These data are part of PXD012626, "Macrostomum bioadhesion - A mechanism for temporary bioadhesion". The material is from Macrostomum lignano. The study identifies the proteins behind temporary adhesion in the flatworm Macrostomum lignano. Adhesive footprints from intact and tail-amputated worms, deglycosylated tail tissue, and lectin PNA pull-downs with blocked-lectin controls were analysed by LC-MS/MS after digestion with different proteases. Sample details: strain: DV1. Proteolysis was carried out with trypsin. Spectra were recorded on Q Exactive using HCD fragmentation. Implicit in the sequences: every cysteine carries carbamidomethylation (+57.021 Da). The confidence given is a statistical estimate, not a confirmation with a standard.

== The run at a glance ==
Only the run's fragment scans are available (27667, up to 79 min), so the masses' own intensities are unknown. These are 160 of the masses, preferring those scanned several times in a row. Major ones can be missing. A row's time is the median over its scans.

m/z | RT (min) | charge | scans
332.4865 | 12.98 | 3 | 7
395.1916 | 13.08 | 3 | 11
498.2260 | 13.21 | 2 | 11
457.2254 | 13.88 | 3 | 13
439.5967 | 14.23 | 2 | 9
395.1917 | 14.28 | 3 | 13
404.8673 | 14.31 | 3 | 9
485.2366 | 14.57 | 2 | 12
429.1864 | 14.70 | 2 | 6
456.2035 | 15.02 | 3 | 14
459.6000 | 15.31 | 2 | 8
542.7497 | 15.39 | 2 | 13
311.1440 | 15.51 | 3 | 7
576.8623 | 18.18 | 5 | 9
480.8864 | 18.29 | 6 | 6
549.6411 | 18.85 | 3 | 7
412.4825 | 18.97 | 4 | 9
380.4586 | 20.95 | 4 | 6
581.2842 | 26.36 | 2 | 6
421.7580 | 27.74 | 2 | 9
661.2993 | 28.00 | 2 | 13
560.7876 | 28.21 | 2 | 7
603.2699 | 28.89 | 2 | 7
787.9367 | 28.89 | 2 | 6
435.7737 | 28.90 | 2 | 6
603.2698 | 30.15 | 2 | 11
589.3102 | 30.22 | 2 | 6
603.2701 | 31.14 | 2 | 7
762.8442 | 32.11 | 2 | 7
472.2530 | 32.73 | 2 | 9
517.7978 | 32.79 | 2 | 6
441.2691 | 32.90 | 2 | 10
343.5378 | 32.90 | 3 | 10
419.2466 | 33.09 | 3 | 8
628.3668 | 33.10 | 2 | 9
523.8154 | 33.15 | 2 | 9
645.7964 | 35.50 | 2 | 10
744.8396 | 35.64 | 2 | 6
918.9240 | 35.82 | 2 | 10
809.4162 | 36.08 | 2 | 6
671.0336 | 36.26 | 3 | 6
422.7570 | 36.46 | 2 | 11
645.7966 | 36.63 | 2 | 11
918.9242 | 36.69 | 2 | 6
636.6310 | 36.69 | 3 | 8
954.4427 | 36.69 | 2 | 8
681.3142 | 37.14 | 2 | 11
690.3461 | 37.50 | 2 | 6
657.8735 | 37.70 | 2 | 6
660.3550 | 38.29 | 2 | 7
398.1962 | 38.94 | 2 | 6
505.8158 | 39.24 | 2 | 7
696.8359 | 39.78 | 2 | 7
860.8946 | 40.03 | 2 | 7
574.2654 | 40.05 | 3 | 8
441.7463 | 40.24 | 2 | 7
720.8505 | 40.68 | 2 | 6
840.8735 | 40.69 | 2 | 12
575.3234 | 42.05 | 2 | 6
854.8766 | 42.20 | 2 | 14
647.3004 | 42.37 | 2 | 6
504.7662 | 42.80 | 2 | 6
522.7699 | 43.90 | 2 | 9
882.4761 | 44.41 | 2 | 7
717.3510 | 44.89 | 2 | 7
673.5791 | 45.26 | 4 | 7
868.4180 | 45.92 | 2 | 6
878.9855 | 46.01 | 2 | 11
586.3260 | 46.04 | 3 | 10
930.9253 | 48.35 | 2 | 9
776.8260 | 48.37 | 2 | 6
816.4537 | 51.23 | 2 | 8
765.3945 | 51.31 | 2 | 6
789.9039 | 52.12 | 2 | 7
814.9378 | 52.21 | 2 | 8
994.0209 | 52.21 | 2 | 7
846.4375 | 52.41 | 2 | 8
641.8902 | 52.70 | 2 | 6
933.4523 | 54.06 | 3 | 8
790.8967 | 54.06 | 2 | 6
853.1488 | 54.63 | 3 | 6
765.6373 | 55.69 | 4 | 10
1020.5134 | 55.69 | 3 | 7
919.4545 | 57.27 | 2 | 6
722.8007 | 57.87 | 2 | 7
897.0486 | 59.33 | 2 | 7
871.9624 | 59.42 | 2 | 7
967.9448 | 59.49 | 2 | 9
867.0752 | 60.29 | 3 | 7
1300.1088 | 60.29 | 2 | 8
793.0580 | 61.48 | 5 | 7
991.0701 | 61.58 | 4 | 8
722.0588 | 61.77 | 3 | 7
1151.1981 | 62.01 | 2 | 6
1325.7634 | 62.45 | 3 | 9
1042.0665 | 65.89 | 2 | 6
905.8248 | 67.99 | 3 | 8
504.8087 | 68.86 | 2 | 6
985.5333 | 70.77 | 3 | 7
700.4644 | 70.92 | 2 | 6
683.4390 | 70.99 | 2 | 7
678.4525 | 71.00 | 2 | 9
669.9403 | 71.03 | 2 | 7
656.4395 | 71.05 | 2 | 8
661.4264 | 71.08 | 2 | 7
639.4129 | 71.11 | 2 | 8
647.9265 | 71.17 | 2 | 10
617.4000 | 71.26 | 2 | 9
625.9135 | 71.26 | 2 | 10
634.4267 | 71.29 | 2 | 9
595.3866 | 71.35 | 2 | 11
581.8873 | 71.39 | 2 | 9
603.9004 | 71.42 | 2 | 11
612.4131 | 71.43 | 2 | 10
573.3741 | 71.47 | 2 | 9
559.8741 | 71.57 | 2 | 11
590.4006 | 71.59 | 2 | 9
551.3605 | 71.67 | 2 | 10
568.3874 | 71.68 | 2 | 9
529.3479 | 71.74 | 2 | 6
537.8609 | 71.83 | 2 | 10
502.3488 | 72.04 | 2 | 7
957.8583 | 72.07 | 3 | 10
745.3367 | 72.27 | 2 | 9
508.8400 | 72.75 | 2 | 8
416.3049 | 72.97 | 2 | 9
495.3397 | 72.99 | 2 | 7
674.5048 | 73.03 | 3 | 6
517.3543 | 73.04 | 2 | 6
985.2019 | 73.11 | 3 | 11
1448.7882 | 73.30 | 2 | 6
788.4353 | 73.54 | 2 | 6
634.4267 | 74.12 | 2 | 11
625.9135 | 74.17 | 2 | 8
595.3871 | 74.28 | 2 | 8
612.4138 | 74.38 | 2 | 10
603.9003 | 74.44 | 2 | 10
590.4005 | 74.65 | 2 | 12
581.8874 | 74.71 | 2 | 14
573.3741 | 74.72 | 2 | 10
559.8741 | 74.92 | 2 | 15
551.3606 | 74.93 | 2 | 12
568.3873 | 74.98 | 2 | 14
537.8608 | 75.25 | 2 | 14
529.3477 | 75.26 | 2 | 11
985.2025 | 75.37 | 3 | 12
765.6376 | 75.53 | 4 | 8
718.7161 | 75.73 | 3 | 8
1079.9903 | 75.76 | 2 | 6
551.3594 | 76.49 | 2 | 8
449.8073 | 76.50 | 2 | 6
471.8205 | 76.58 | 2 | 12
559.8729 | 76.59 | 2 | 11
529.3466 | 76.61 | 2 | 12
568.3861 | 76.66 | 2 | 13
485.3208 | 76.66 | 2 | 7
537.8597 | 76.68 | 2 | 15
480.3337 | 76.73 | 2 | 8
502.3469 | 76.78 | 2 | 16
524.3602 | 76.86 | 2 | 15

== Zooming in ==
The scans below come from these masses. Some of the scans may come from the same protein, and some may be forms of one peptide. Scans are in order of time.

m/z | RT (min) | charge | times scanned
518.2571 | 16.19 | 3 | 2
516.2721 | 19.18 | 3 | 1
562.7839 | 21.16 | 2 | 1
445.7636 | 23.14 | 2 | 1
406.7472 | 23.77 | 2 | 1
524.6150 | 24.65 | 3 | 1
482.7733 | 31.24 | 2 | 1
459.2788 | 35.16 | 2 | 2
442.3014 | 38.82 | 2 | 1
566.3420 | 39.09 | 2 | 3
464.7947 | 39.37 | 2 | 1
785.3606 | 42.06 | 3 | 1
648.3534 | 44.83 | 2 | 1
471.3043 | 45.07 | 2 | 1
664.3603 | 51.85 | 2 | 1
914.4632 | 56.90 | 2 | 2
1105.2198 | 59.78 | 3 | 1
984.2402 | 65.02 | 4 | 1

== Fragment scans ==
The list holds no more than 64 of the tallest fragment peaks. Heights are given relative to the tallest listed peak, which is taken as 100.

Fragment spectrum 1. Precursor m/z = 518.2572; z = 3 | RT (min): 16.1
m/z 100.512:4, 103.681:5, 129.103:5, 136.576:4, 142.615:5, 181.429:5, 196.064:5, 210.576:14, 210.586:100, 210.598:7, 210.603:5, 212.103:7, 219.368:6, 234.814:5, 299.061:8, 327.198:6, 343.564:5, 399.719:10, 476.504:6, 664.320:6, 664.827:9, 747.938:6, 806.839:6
Assigned peaks: -
Proposed sequence: none found

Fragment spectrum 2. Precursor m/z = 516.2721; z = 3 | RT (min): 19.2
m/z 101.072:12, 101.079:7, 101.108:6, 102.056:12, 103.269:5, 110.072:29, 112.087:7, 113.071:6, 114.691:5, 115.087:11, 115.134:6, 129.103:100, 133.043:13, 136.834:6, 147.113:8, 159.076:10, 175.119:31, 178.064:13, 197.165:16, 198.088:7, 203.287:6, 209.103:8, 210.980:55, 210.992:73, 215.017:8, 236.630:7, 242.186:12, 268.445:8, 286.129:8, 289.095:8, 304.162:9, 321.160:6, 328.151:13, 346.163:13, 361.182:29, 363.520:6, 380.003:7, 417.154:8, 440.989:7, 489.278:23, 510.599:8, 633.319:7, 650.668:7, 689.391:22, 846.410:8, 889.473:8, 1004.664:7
Assigned peaks:
175.119: y1
304.162: y2
361.182: y3
489.278: y4
689.391: y6
889.473: y8
242.186: b2
236.630: y4-NH3^2+
321.160: b5-NH3^2+
101.108: a1
510.599: prec-NH3^3+
417.154: internal CQQ
101.072: imm. Q
102.056: imm. E
112.087: imm. R-NH3
133.043: imm. C(cam)
Proposed sequence: KLCQQAESLKGER (almost certain, 99%)

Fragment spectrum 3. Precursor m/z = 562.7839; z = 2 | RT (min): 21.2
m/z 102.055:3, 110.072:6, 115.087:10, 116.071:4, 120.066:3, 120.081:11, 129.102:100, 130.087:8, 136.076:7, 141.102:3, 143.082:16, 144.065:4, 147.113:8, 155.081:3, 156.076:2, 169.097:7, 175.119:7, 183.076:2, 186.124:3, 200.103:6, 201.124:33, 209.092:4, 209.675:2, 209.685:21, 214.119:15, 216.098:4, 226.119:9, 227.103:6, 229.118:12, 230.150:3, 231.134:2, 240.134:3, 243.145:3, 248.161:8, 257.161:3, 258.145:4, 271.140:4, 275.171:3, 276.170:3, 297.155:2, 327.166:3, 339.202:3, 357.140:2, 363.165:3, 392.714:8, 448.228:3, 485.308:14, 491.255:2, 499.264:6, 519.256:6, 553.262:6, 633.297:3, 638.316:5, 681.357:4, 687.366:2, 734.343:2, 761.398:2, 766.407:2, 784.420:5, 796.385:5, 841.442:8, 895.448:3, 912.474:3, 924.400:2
Assigned peaks:
147.113: y1
553.262: y5
681.357: y6
796.385: y7
895.448: y8
448.228: y8^2+
229.118: b2
129.102: y1-H2O
130.087: y1-NH3
258.145: y2-H2O
201.124: a2
243.145: internal KGG
102.055: imm. E
136.076: imm. Y
Proposed sequence: DLVDKGGYEK isolated at M+1 (more likely than not, 80%) or anything else (less likely, 20%)

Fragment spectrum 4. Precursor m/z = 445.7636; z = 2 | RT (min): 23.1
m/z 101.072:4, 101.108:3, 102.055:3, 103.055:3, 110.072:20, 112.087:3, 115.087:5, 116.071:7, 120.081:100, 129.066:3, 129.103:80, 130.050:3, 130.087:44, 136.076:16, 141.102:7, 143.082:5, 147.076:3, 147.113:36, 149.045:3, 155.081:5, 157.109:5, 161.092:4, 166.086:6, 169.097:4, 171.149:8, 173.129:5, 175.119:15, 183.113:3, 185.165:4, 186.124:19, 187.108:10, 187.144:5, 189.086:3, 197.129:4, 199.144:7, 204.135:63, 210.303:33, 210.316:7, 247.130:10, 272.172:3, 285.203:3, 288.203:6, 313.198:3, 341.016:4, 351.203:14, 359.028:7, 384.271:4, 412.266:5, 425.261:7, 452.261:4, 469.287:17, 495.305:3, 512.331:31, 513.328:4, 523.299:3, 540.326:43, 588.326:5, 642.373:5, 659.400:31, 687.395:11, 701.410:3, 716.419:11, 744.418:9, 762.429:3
Assigned peaks:
147.113: y1
204.135: y2
351.203: y3
313.198: b3
412.266: b4
469.287: b5
540.326: b6
687.395: b7
744.418: b8
129.103: y1-H2O
130.087: y1-NH3
186.124: y2-H2O
187.108: y2-NH3
452.261: b5-NH3
523.299: b6-NH3
285.203: a3
384.271: a4
512.331: a6
659.400: a7
716.419: a8
101.072: internal GA-CO
129.066: internal GA
171.149: internal VV-CO
199.144: internal VV
101.108: imm. K
112.087: imm. R-NH3
120.081: imm. F
Proposed sequence: RGVVGAFGK (almost certain, 99%)

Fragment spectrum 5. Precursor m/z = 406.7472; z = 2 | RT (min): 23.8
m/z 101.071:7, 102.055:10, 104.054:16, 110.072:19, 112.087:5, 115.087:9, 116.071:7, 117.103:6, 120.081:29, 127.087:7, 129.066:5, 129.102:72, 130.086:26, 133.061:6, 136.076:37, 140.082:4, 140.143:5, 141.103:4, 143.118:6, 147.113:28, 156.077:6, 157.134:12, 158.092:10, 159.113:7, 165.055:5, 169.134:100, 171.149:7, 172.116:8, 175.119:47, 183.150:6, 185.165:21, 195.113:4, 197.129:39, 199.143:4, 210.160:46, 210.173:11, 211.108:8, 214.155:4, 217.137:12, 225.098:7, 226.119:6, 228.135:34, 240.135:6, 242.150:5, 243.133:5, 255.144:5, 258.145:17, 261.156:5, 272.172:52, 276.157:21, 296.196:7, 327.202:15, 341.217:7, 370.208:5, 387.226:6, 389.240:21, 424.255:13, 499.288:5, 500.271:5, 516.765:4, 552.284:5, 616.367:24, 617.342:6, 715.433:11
Assigned peaks:
147.113: y1
276.157: y2
389.240: y3
616.367: y5
715.433: y6
197.129: b2
296.196: b3
424.255: b4
129.102: y1-H2O
130.086: y1-NH3
258.145: y2-H2O
499.288: y4-H2O
500.271: y4-NH3
169.134: a2
327.202: internal VVQ
341.217: internal VQI
101.071: imm. Q
102.055: imm. E
Proposed sequence: PVVQIEK (almost certain, 99%)

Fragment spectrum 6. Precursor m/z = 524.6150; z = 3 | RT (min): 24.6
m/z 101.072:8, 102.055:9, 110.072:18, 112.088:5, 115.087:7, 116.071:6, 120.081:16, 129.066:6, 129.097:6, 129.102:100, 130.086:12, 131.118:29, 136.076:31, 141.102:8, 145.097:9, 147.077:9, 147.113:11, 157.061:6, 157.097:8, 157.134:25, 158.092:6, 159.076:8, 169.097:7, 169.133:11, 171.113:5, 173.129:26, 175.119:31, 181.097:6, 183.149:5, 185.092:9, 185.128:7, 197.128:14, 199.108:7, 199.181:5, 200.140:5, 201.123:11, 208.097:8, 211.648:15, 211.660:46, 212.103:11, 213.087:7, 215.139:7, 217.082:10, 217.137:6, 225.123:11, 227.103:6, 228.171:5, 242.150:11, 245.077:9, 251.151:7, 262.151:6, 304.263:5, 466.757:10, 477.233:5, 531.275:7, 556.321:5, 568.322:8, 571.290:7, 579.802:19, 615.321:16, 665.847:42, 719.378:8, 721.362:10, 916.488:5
Assigned peaks:
175.119: y1
556.321: y5
719.378: y6
466.757: y8^2+
531.275: y9^2+
579.802: y10^2+
615.321: y11^2+
665.847: y12^2+
242.150: b2
158.092: y1-NH3
571.290: y10-NH3^2+
721.362: y13-NH3^2+
225.123: b2-NH3
101.072: imm. Q
102.055: imm. E
112.088: imm. R-NH3
136.076: imm. Y
Proposed sequence: LQTAPEGRYPNGIR (almost certain, 99%)

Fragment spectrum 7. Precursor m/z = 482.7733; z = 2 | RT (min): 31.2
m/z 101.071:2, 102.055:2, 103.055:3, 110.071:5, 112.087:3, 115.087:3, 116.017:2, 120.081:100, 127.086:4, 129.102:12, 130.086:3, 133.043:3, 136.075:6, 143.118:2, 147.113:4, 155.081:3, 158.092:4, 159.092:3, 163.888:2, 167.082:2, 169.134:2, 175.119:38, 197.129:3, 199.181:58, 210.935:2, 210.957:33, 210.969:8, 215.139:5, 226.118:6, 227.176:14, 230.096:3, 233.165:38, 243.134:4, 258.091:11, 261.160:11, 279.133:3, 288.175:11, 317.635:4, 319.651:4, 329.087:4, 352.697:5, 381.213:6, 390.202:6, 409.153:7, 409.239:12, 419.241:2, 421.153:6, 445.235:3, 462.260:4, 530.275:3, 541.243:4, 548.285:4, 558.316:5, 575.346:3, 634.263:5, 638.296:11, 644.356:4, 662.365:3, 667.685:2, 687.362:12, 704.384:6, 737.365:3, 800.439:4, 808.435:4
Assigned peaks: -
Proposed sequence: unassigned

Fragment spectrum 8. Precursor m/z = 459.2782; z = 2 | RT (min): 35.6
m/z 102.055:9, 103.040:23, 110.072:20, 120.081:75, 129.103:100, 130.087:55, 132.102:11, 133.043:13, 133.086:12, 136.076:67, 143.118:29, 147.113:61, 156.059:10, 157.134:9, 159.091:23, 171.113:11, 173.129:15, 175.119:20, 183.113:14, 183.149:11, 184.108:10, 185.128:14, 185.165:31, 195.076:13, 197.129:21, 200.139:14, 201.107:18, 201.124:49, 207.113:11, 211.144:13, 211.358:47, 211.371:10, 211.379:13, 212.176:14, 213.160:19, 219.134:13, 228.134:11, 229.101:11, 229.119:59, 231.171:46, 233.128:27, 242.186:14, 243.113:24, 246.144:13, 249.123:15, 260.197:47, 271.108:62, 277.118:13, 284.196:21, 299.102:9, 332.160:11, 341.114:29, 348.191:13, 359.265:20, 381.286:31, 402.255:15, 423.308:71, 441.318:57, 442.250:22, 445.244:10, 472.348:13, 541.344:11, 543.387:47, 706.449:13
Assigned peaks: -
Proposed sequence: no confident match

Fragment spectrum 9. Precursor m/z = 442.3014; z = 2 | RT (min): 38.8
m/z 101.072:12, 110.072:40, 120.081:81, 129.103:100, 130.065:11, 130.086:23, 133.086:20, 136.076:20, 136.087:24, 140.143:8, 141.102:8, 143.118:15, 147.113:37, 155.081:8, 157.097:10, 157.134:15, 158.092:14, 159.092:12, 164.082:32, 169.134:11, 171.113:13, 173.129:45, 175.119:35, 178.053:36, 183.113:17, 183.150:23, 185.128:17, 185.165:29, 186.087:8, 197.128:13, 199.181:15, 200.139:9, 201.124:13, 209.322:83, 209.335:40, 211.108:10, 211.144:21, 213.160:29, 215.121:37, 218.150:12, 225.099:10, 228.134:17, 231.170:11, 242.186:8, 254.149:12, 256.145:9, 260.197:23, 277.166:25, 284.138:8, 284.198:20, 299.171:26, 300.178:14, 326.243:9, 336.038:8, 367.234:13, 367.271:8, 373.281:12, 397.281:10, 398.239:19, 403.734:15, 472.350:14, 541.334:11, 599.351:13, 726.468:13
Assigned peaks:
147.113: y1
260.197: y2
373.281: y3
472.350: y4
228.134: b2
299.171: b3
129.103: y1-H2O
130.086: y1-NH3
242.186: y2-H2O
211.108: b2-NH3
200.139: a2
Proposed sequence: INAIVLIK (highly likely, 90%)

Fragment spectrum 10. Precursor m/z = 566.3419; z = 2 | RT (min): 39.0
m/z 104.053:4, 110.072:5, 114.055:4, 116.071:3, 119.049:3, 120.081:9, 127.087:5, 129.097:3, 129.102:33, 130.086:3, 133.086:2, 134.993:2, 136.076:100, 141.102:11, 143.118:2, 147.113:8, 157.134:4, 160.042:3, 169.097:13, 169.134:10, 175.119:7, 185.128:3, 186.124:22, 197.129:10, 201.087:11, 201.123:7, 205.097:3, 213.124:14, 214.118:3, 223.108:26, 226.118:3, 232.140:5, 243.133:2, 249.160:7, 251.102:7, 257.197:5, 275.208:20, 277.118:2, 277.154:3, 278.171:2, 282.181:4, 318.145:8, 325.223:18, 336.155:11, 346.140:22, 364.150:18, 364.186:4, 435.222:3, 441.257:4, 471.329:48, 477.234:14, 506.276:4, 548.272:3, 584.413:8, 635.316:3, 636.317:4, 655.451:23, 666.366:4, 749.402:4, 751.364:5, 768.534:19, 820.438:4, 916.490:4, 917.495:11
Assigned peaks:
147.113: y1
275.208: y2
471.329: y4
584.413: y5
655.451: y6
768.534: y7
114.055: b1
201.087: b2
364.150: b3
477.234: b4
548.272: b5
129.102: y1-H2O
130.086: y1-NH3
257.197: y2-H2O
346.140: b3-H2O
336.155: a3
157.134: internal LA-CO
169.134: internal PV-CO
185.128: internal LA
197.129: internal PV
223.108: internal SY-CO
249.160: internal YL-CO
251.102: internal SY
277.154: internal YL
282.181: internal AIP
325.223: internal PVK
364.186: internal SYL
435.222: internal SYLA
136.076: imm. Y
Proposed sequence: [Acetyl]-ASYLAIPVKK (almost certain, 99%)

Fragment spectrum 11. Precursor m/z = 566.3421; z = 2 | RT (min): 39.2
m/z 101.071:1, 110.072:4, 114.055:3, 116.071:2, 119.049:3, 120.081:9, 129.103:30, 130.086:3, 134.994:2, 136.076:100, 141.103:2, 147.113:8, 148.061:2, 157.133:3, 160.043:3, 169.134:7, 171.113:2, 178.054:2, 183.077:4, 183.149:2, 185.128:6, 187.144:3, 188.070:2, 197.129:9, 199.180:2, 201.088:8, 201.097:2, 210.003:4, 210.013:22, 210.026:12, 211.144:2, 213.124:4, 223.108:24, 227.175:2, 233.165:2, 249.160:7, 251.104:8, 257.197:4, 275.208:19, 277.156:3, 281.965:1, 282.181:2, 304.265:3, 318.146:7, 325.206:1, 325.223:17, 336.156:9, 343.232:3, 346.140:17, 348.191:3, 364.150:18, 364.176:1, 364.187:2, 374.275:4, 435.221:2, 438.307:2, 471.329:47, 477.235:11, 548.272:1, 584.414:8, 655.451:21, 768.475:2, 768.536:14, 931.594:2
Same precursor as scan 10 and at about the same time. The peaks in common include scan 10's b4, b5, y1, y2, y4, y5, y6 and y7.
Assigned peaks:
147.113: y1
275.208: y2
374.275: y3
471.329: y4
584.414: y5
655.451: y6
768.536: y7
931.594: y8
114.055: b1
201.088: b2
364.150: b3
477.235: b4
548.272: b5
129.103: y1-H2O
130.086: y1-NH3
257.197: y2-H2O
183.077: b2-H2O
346.140: b3-H2O
336.156: a3
157.133: internal LA-CO
169.134: internal PV-CO
183.149: internal IP-CO
185.128: internal LA
197.129: internal PV
211.144: internal IP
223.108: internal SY-CO
249.160: internal YL-CO
251.104: internal SY
277.156: internal YL
282.181: internal AIP
325.223: internal PVK
348.191: internal YLA
364.187: internal SYL
435.221: internal SYLA
438.307: internal IPVK
136.076: imm. Y
Proposed sequence: [Acetyl]-ASYLAIPVKK (almost certain, 99%)

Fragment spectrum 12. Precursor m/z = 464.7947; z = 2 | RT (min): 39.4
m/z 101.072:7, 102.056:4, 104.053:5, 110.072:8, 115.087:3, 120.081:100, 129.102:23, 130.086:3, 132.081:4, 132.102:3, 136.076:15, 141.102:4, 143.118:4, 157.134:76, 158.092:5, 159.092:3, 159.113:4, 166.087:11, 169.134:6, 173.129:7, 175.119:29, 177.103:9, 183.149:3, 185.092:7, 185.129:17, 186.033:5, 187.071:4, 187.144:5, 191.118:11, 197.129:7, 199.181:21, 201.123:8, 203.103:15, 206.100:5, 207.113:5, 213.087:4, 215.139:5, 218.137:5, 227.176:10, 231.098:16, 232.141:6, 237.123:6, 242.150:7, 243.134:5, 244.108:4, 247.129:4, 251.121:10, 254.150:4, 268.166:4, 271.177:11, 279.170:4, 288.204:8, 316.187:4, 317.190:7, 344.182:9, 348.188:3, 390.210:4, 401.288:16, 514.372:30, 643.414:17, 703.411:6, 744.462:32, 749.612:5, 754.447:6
Assigned peaks:
175.119: y1
288.204: y2
401.288: y3
514.372: y4
643.414: y5
744.462: y6
185.129: b2
158.092: y1-NH3
271.177: y2-NH3
268.166: b3-H2O
157.134: a2
344.182: internal LTE
102.056: imm. E
Proposed sequence: ALTEIILR (almost certain, 99%)

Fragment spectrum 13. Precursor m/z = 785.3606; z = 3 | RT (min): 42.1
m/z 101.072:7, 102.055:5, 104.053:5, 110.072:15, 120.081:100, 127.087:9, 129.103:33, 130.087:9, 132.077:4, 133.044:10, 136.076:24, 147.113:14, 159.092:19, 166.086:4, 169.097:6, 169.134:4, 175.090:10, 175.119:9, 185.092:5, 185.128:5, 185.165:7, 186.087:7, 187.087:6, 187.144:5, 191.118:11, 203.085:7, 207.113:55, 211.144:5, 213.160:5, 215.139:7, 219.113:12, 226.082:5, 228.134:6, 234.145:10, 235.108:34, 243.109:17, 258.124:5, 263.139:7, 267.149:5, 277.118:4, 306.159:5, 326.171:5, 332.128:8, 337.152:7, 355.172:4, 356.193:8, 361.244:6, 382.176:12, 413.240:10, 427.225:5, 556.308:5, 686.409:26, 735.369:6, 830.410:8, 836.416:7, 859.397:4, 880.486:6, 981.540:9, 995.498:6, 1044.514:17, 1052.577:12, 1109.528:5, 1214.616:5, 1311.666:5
Assigned peaks:
147.113: y1
361.244: y3
686.409: y6
880.486: y8
981.540: y9
1052.577: y10
1311.666: y12
235.108: b2
382.176: b3
129.103: y1-H2O
130.087: y1-NH3
207.113: a2
186.087: internal AGG
187.144: internal TI-CO
191.118: internal FA-CO
211.144: internal PL
215.139: internal TI
219.113: internal FA
243.109: internal GGAG
326.171: internal PLD
104.053: imm. M
110.072: imm. H
120.081: imm. F
133.044: imm. C(cam)
Proposed sequence: SFFAGGAGGMCCVATGHPLDTIK (highly likely, 90%)

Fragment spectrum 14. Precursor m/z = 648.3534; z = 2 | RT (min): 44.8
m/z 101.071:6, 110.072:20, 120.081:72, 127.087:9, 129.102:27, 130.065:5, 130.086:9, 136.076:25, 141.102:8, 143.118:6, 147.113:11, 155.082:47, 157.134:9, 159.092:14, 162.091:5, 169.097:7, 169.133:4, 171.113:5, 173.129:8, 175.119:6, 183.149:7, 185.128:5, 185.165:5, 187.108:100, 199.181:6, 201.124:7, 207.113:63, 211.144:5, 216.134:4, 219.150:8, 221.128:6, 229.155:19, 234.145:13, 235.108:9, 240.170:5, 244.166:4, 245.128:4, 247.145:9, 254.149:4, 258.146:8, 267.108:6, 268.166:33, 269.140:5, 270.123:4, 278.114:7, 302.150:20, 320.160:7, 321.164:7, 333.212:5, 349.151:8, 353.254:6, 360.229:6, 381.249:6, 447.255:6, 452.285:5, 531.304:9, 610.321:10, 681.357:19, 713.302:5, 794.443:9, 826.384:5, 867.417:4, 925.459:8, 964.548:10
Assigned peaks:
147.113: y1
234.145: y2
333.212: y3
447.255: y4
610.321: y5
681.357: y6
794.443: y7
964.548: y9
531.304: y10^2+
235.108: b2
129.102: y1-H2O
130.086: y1-NH3
216.134: y2-H2O
207.113: a2
268.166: internal PGL
302.150: internal FPG
349.151: internal AYN
381.249: internal PGLL
452.285: internal PGLLA
120.081: imm. F
136.076: imm. Y
Proposed sequence: SFPGLLAYNVSK (almost certain, 99%)

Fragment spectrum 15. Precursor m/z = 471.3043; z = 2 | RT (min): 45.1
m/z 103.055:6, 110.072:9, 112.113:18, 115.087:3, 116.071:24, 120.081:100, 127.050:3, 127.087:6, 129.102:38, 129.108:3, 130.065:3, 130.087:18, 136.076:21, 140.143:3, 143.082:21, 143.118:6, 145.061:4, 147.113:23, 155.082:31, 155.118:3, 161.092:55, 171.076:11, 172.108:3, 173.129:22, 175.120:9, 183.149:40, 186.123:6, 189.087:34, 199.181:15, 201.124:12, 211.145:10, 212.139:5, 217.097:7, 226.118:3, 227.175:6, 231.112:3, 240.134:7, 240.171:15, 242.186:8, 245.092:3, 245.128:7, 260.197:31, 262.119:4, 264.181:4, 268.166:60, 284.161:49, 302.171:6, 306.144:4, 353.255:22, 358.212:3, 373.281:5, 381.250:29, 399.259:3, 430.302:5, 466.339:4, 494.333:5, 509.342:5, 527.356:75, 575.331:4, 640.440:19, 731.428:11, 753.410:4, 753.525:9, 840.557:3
Assigned peaks:
147.113: y1
260.197: y2
373.281: y3
430.302: y4
527.356: y5
264.181: y5^2+
640.440: y6
753.525: y7
840.557: y8
189.087: b2
302.171: b3
129.102: y1-H2O
130.087: y1-NH3
242.186: y2-H2O
171.076: b2-H2O
284.161: b3-H2O
161.092: a2
268.166: internal LPG
381.250: internal LLPG
Proposed sequence: TSLLPGILK (almost certain, 99%)

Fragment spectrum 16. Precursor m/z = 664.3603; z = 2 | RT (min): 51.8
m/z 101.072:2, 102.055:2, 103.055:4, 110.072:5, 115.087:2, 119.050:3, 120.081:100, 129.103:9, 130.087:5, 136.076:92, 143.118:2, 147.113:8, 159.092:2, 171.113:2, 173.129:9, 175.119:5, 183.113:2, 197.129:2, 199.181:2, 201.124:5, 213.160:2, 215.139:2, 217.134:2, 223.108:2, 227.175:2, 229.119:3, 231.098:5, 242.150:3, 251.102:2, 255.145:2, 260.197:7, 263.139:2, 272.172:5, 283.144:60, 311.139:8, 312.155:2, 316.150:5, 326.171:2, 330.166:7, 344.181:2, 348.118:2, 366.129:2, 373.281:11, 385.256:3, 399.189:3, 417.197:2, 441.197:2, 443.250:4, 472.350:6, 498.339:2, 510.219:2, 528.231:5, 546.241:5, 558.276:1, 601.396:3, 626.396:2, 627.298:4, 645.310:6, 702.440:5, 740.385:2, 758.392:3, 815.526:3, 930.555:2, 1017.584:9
Assigned peaks:
147.113: y1
260.197: y2
373.281: y3
472.350: y4
601.396: y5
702.440: y6
815.526: y7
930.555: y8
1017.584: y9
311.139: b2
129.103: y1-H2O
130.087: y1-NH3
283.144: a2
197.129: internal LT-H2O
199.181: internal LL-CO
213.160: internal VL
215.139: internal LT
223.108: internal YS-CO
227.175: internal LL
229.119: internal DL
231.098: internal TE
251.102: internal YS
312.155: internal DLT-H2O
326.171: internal LTE-H2O
330.166: internal DLT
344.181: internal LTE
348.118: internal YSD-H2O
366.129: internal YSD
417.197: internal SDLT
443.250: internal LTEV
102.055: imm. E
120.081: imm. F
136.076: imm. Y
Proposed sequence: FYSDLTEVLLK (almost certain, 99%)
Further peaks fit a co-eluting peptide: SLDATTSDSEQLLQILPR/3 at m/z 663.02, with y1 175.119, b2 201.124, y2 272.172, b3 316.150, y3 385.256, y4 498.339, y5 626.396

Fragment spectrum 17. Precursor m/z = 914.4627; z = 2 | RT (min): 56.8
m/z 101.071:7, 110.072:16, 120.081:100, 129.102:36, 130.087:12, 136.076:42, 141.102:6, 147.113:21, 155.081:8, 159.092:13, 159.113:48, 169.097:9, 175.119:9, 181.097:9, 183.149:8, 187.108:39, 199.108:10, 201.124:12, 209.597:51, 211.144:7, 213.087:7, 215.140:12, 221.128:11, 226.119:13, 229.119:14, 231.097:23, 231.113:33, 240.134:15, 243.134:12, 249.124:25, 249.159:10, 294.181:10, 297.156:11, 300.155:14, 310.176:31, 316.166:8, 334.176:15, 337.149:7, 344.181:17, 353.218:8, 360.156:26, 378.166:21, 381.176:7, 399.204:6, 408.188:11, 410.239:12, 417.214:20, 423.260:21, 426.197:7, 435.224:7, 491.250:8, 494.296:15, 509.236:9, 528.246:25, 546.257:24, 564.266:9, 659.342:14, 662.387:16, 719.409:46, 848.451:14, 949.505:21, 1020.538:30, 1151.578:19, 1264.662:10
Assigned peaks:
147.113: y1
310.176: y2
423.260: y3
494.296: y4
662.387: y6
719.409: y7
848.451: y8
949.505: y9
1020.538: y10
1151.578: y11
1264.662: y12
187.108: b2
334.176: b3
435.224: b4
564.266: b5
129.102: y1-H2O
130.087: y1-NH3
169.097: b2-H2O
316.166: b3-H2O
417.214: b4-H2O
546.257: b5-H2O
659.342: b6-H2O
159.113: a2
155.081: internal GP
213.087: internal TE-H2O
215.140: internal EL-CO
221.128: internal FT-CO
226.119: internal GPA
231.097: internal TE
231.113: internal FT-H2O
240.134: internal PAA
243.134: internal EL
249.124: internal FT
297.156: internal GPAA
344.181: internal TEL
353.218: internal PAAL
360.156: internal FTE-H2O
378.166: internal FTE
491.250: internal FTEL
120.081: imm. F
136.076: imm. Y
Proposed sequence: SVFTELMATEGPAALYK (almost certain, 99%)

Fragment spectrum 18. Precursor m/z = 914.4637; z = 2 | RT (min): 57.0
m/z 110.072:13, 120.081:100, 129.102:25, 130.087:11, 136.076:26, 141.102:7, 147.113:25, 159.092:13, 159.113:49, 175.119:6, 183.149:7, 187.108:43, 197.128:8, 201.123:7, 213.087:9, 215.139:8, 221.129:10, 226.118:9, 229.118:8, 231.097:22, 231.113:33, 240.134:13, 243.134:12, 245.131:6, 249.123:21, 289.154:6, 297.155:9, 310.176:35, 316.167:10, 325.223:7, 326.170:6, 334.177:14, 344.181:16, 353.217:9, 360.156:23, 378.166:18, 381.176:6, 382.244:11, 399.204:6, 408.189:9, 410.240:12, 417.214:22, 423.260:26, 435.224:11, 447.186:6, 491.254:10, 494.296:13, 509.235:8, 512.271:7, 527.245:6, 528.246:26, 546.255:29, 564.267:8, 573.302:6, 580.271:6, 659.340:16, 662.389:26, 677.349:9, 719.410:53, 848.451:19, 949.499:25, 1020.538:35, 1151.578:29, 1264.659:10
The same precursor as scan 17 and at about the same time. Shared peaks include scan 17's y4, y6, y7, y8, y9, y10, y11 and y12.
Assigned peaks:
147.113: y1
310.176: y2
423.260: y3
494.296: y4
662.389: y6
719.410: y7
848.451: y8
949.499: y9
1020.538: y10
1151.578: y11
1264.659: y12
187.108: b2
334.177: b3
435.224: b4
564.267: b5
677.349: b6
129.102: y1-H2O
130.087: y1-NH3
316.167: b3-H2O
417.214: b4-H2O
546.255: b5-H2O
659.340: b6-H2O
159.113: a2
213.087: internal TE-H2O
215.139: internal EL-CO
221.129: internal FT-CO
226.118: internal GPA
231.097: internal TE
231.113: internal FT-H2O
240.134: internal PAA
243.134: internal EL
245.131: internal LM
249.123: internal FT
297.155: internal GPAA
326.170: internal TEL-H2O
344.181: internal TEL
353.217: internal PAAL
360.156: internal FTE-H2O
378.166: internal FTE
491.254: internal FTEL
120.081: imm. F
136.076: imm. Y
Proposed sequence: SVFTELMATEGPAALYK (almost certain, 99%)

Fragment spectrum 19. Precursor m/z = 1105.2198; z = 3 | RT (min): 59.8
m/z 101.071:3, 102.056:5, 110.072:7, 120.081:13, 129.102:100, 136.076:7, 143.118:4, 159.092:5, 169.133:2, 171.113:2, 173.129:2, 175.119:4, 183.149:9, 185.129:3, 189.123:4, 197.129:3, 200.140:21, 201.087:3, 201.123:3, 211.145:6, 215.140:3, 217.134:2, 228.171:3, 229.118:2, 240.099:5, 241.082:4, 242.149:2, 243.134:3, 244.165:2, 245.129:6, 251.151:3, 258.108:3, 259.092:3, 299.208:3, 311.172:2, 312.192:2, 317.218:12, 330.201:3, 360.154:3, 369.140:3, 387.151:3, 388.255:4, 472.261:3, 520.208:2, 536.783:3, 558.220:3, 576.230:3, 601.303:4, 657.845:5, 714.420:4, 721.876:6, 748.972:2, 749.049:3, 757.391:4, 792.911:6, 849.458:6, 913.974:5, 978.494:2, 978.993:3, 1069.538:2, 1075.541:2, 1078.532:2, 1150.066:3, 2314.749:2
Assigned peaks: -
Proposed sequence: no reliable match

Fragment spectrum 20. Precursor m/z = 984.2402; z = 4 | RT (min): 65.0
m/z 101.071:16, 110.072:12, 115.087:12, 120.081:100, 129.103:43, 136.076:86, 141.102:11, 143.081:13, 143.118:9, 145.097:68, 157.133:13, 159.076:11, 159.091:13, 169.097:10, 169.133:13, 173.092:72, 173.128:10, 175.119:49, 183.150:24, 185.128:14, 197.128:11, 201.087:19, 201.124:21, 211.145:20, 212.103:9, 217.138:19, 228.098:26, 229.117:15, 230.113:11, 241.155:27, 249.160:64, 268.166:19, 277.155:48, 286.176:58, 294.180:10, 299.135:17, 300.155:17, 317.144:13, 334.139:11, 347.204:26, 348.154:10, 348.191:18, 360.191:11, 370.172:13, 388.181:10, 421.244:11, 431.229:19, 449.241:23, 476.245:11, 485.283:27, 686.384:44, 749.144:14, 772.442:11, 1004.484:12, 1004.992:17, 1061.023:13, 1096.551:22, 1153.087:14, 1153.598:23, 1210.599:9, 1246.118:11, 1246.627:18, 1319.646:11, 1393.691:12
Assigned peaks: -
Proposed sequence: no peptide assigned

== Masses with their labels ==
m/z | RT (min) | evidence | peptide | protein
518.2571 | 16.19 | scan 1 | unknown | -
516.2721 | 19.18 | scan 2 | KLCQQAESLKGER | BRO1 domain-containing protein (A0A267E6Q0)
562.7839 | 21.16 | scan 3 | DLVDKGGYEK isolated at M+1 (uncertain) | BRO1 domain-containing protein (A0A267E6Q0), if the peptide is right
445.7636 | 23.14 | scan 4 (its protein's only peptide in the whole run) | RGVVGAFGK | Fibrillar collagen NC1 domain-containing protein (A0A1I8FYA0) (rests on one peptide)
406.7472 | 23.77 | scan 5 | PVVQIEK | Phenylalanine--tRNA ligase beta subunit (A0A1I8J1J9)
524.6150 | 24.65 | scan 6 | LQTAPEGRYPNGIR | Mitochondrial carnitine/acylcarnitine carrier protein (A0A267H7M5)
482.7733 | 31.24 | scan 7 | unknown | -
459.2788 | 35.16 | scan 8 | unknown | -
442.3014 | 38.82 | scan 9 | INAIVLIK | Uncharacterized protein (A0A267DU38)
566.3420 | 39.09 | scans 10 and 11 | [Acetyl]-ASYLAIPVKK | BRO1 domain-containing protein (A0A267E6Q0)
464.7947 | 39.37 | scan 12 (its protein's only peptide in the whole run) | ALTEIILR | Ras-related protein Rab-13 (A0A267GBT0) (rests on one peptide)
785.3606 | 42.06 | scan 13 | SFFAGGAGGMCCVATGHPLDTIK | Mitochondrial carnitine/acylcarnitine carrier protein (A0A267H7M5)
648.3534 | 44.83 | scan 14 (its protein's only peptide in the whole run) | SFPGLLAYNVSK | Retinol dehydrogenase 14 (A0A1I8F5Q3) (rests on one peptide)
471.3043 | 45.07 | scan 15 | TSLLPGILK | Phenylalanine--tRNA ligase beta subunit (A0A1I8J1J9)
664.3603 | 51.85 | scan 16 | FYSDLTEVLLK | BRO1 domain-containing protein (A0A267E6Q0)
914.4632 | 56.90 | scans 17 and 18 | SVFTELMATEGPAALYK | Mitochondrial carnitine/acylcarnitine carrier protein (A0A267H7M5)
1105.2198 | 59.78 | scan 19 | unknown | -
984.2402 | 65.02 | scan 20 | unknown | -

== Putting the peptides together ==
- Scans 2, 10, 11 and 16: 3 peptides of BRO1 domain-containing protein (BOX15_Mlig010709g2, A0A267E6Q0). These scans cover residues 54-63, 611-623 and 736-746 of its 906 residues. Scan 3 may belong here too.
- Scans 5 and 15: 2 peptides of Phenylalanine--tRNA ligase beta subunit (A0A1I8J1J9). These scans cover residues 134-140 and 591-599 of its 721 residues.
- Scans 6, 13, 17 and 18: 3 peptides of Mitochondrial carnitine/acylcarnitine carrier protein (BOX15_Mlig016588g1, A0A267H7M5). These scans cover residues 31-53 and 256-286 of its 317 residues.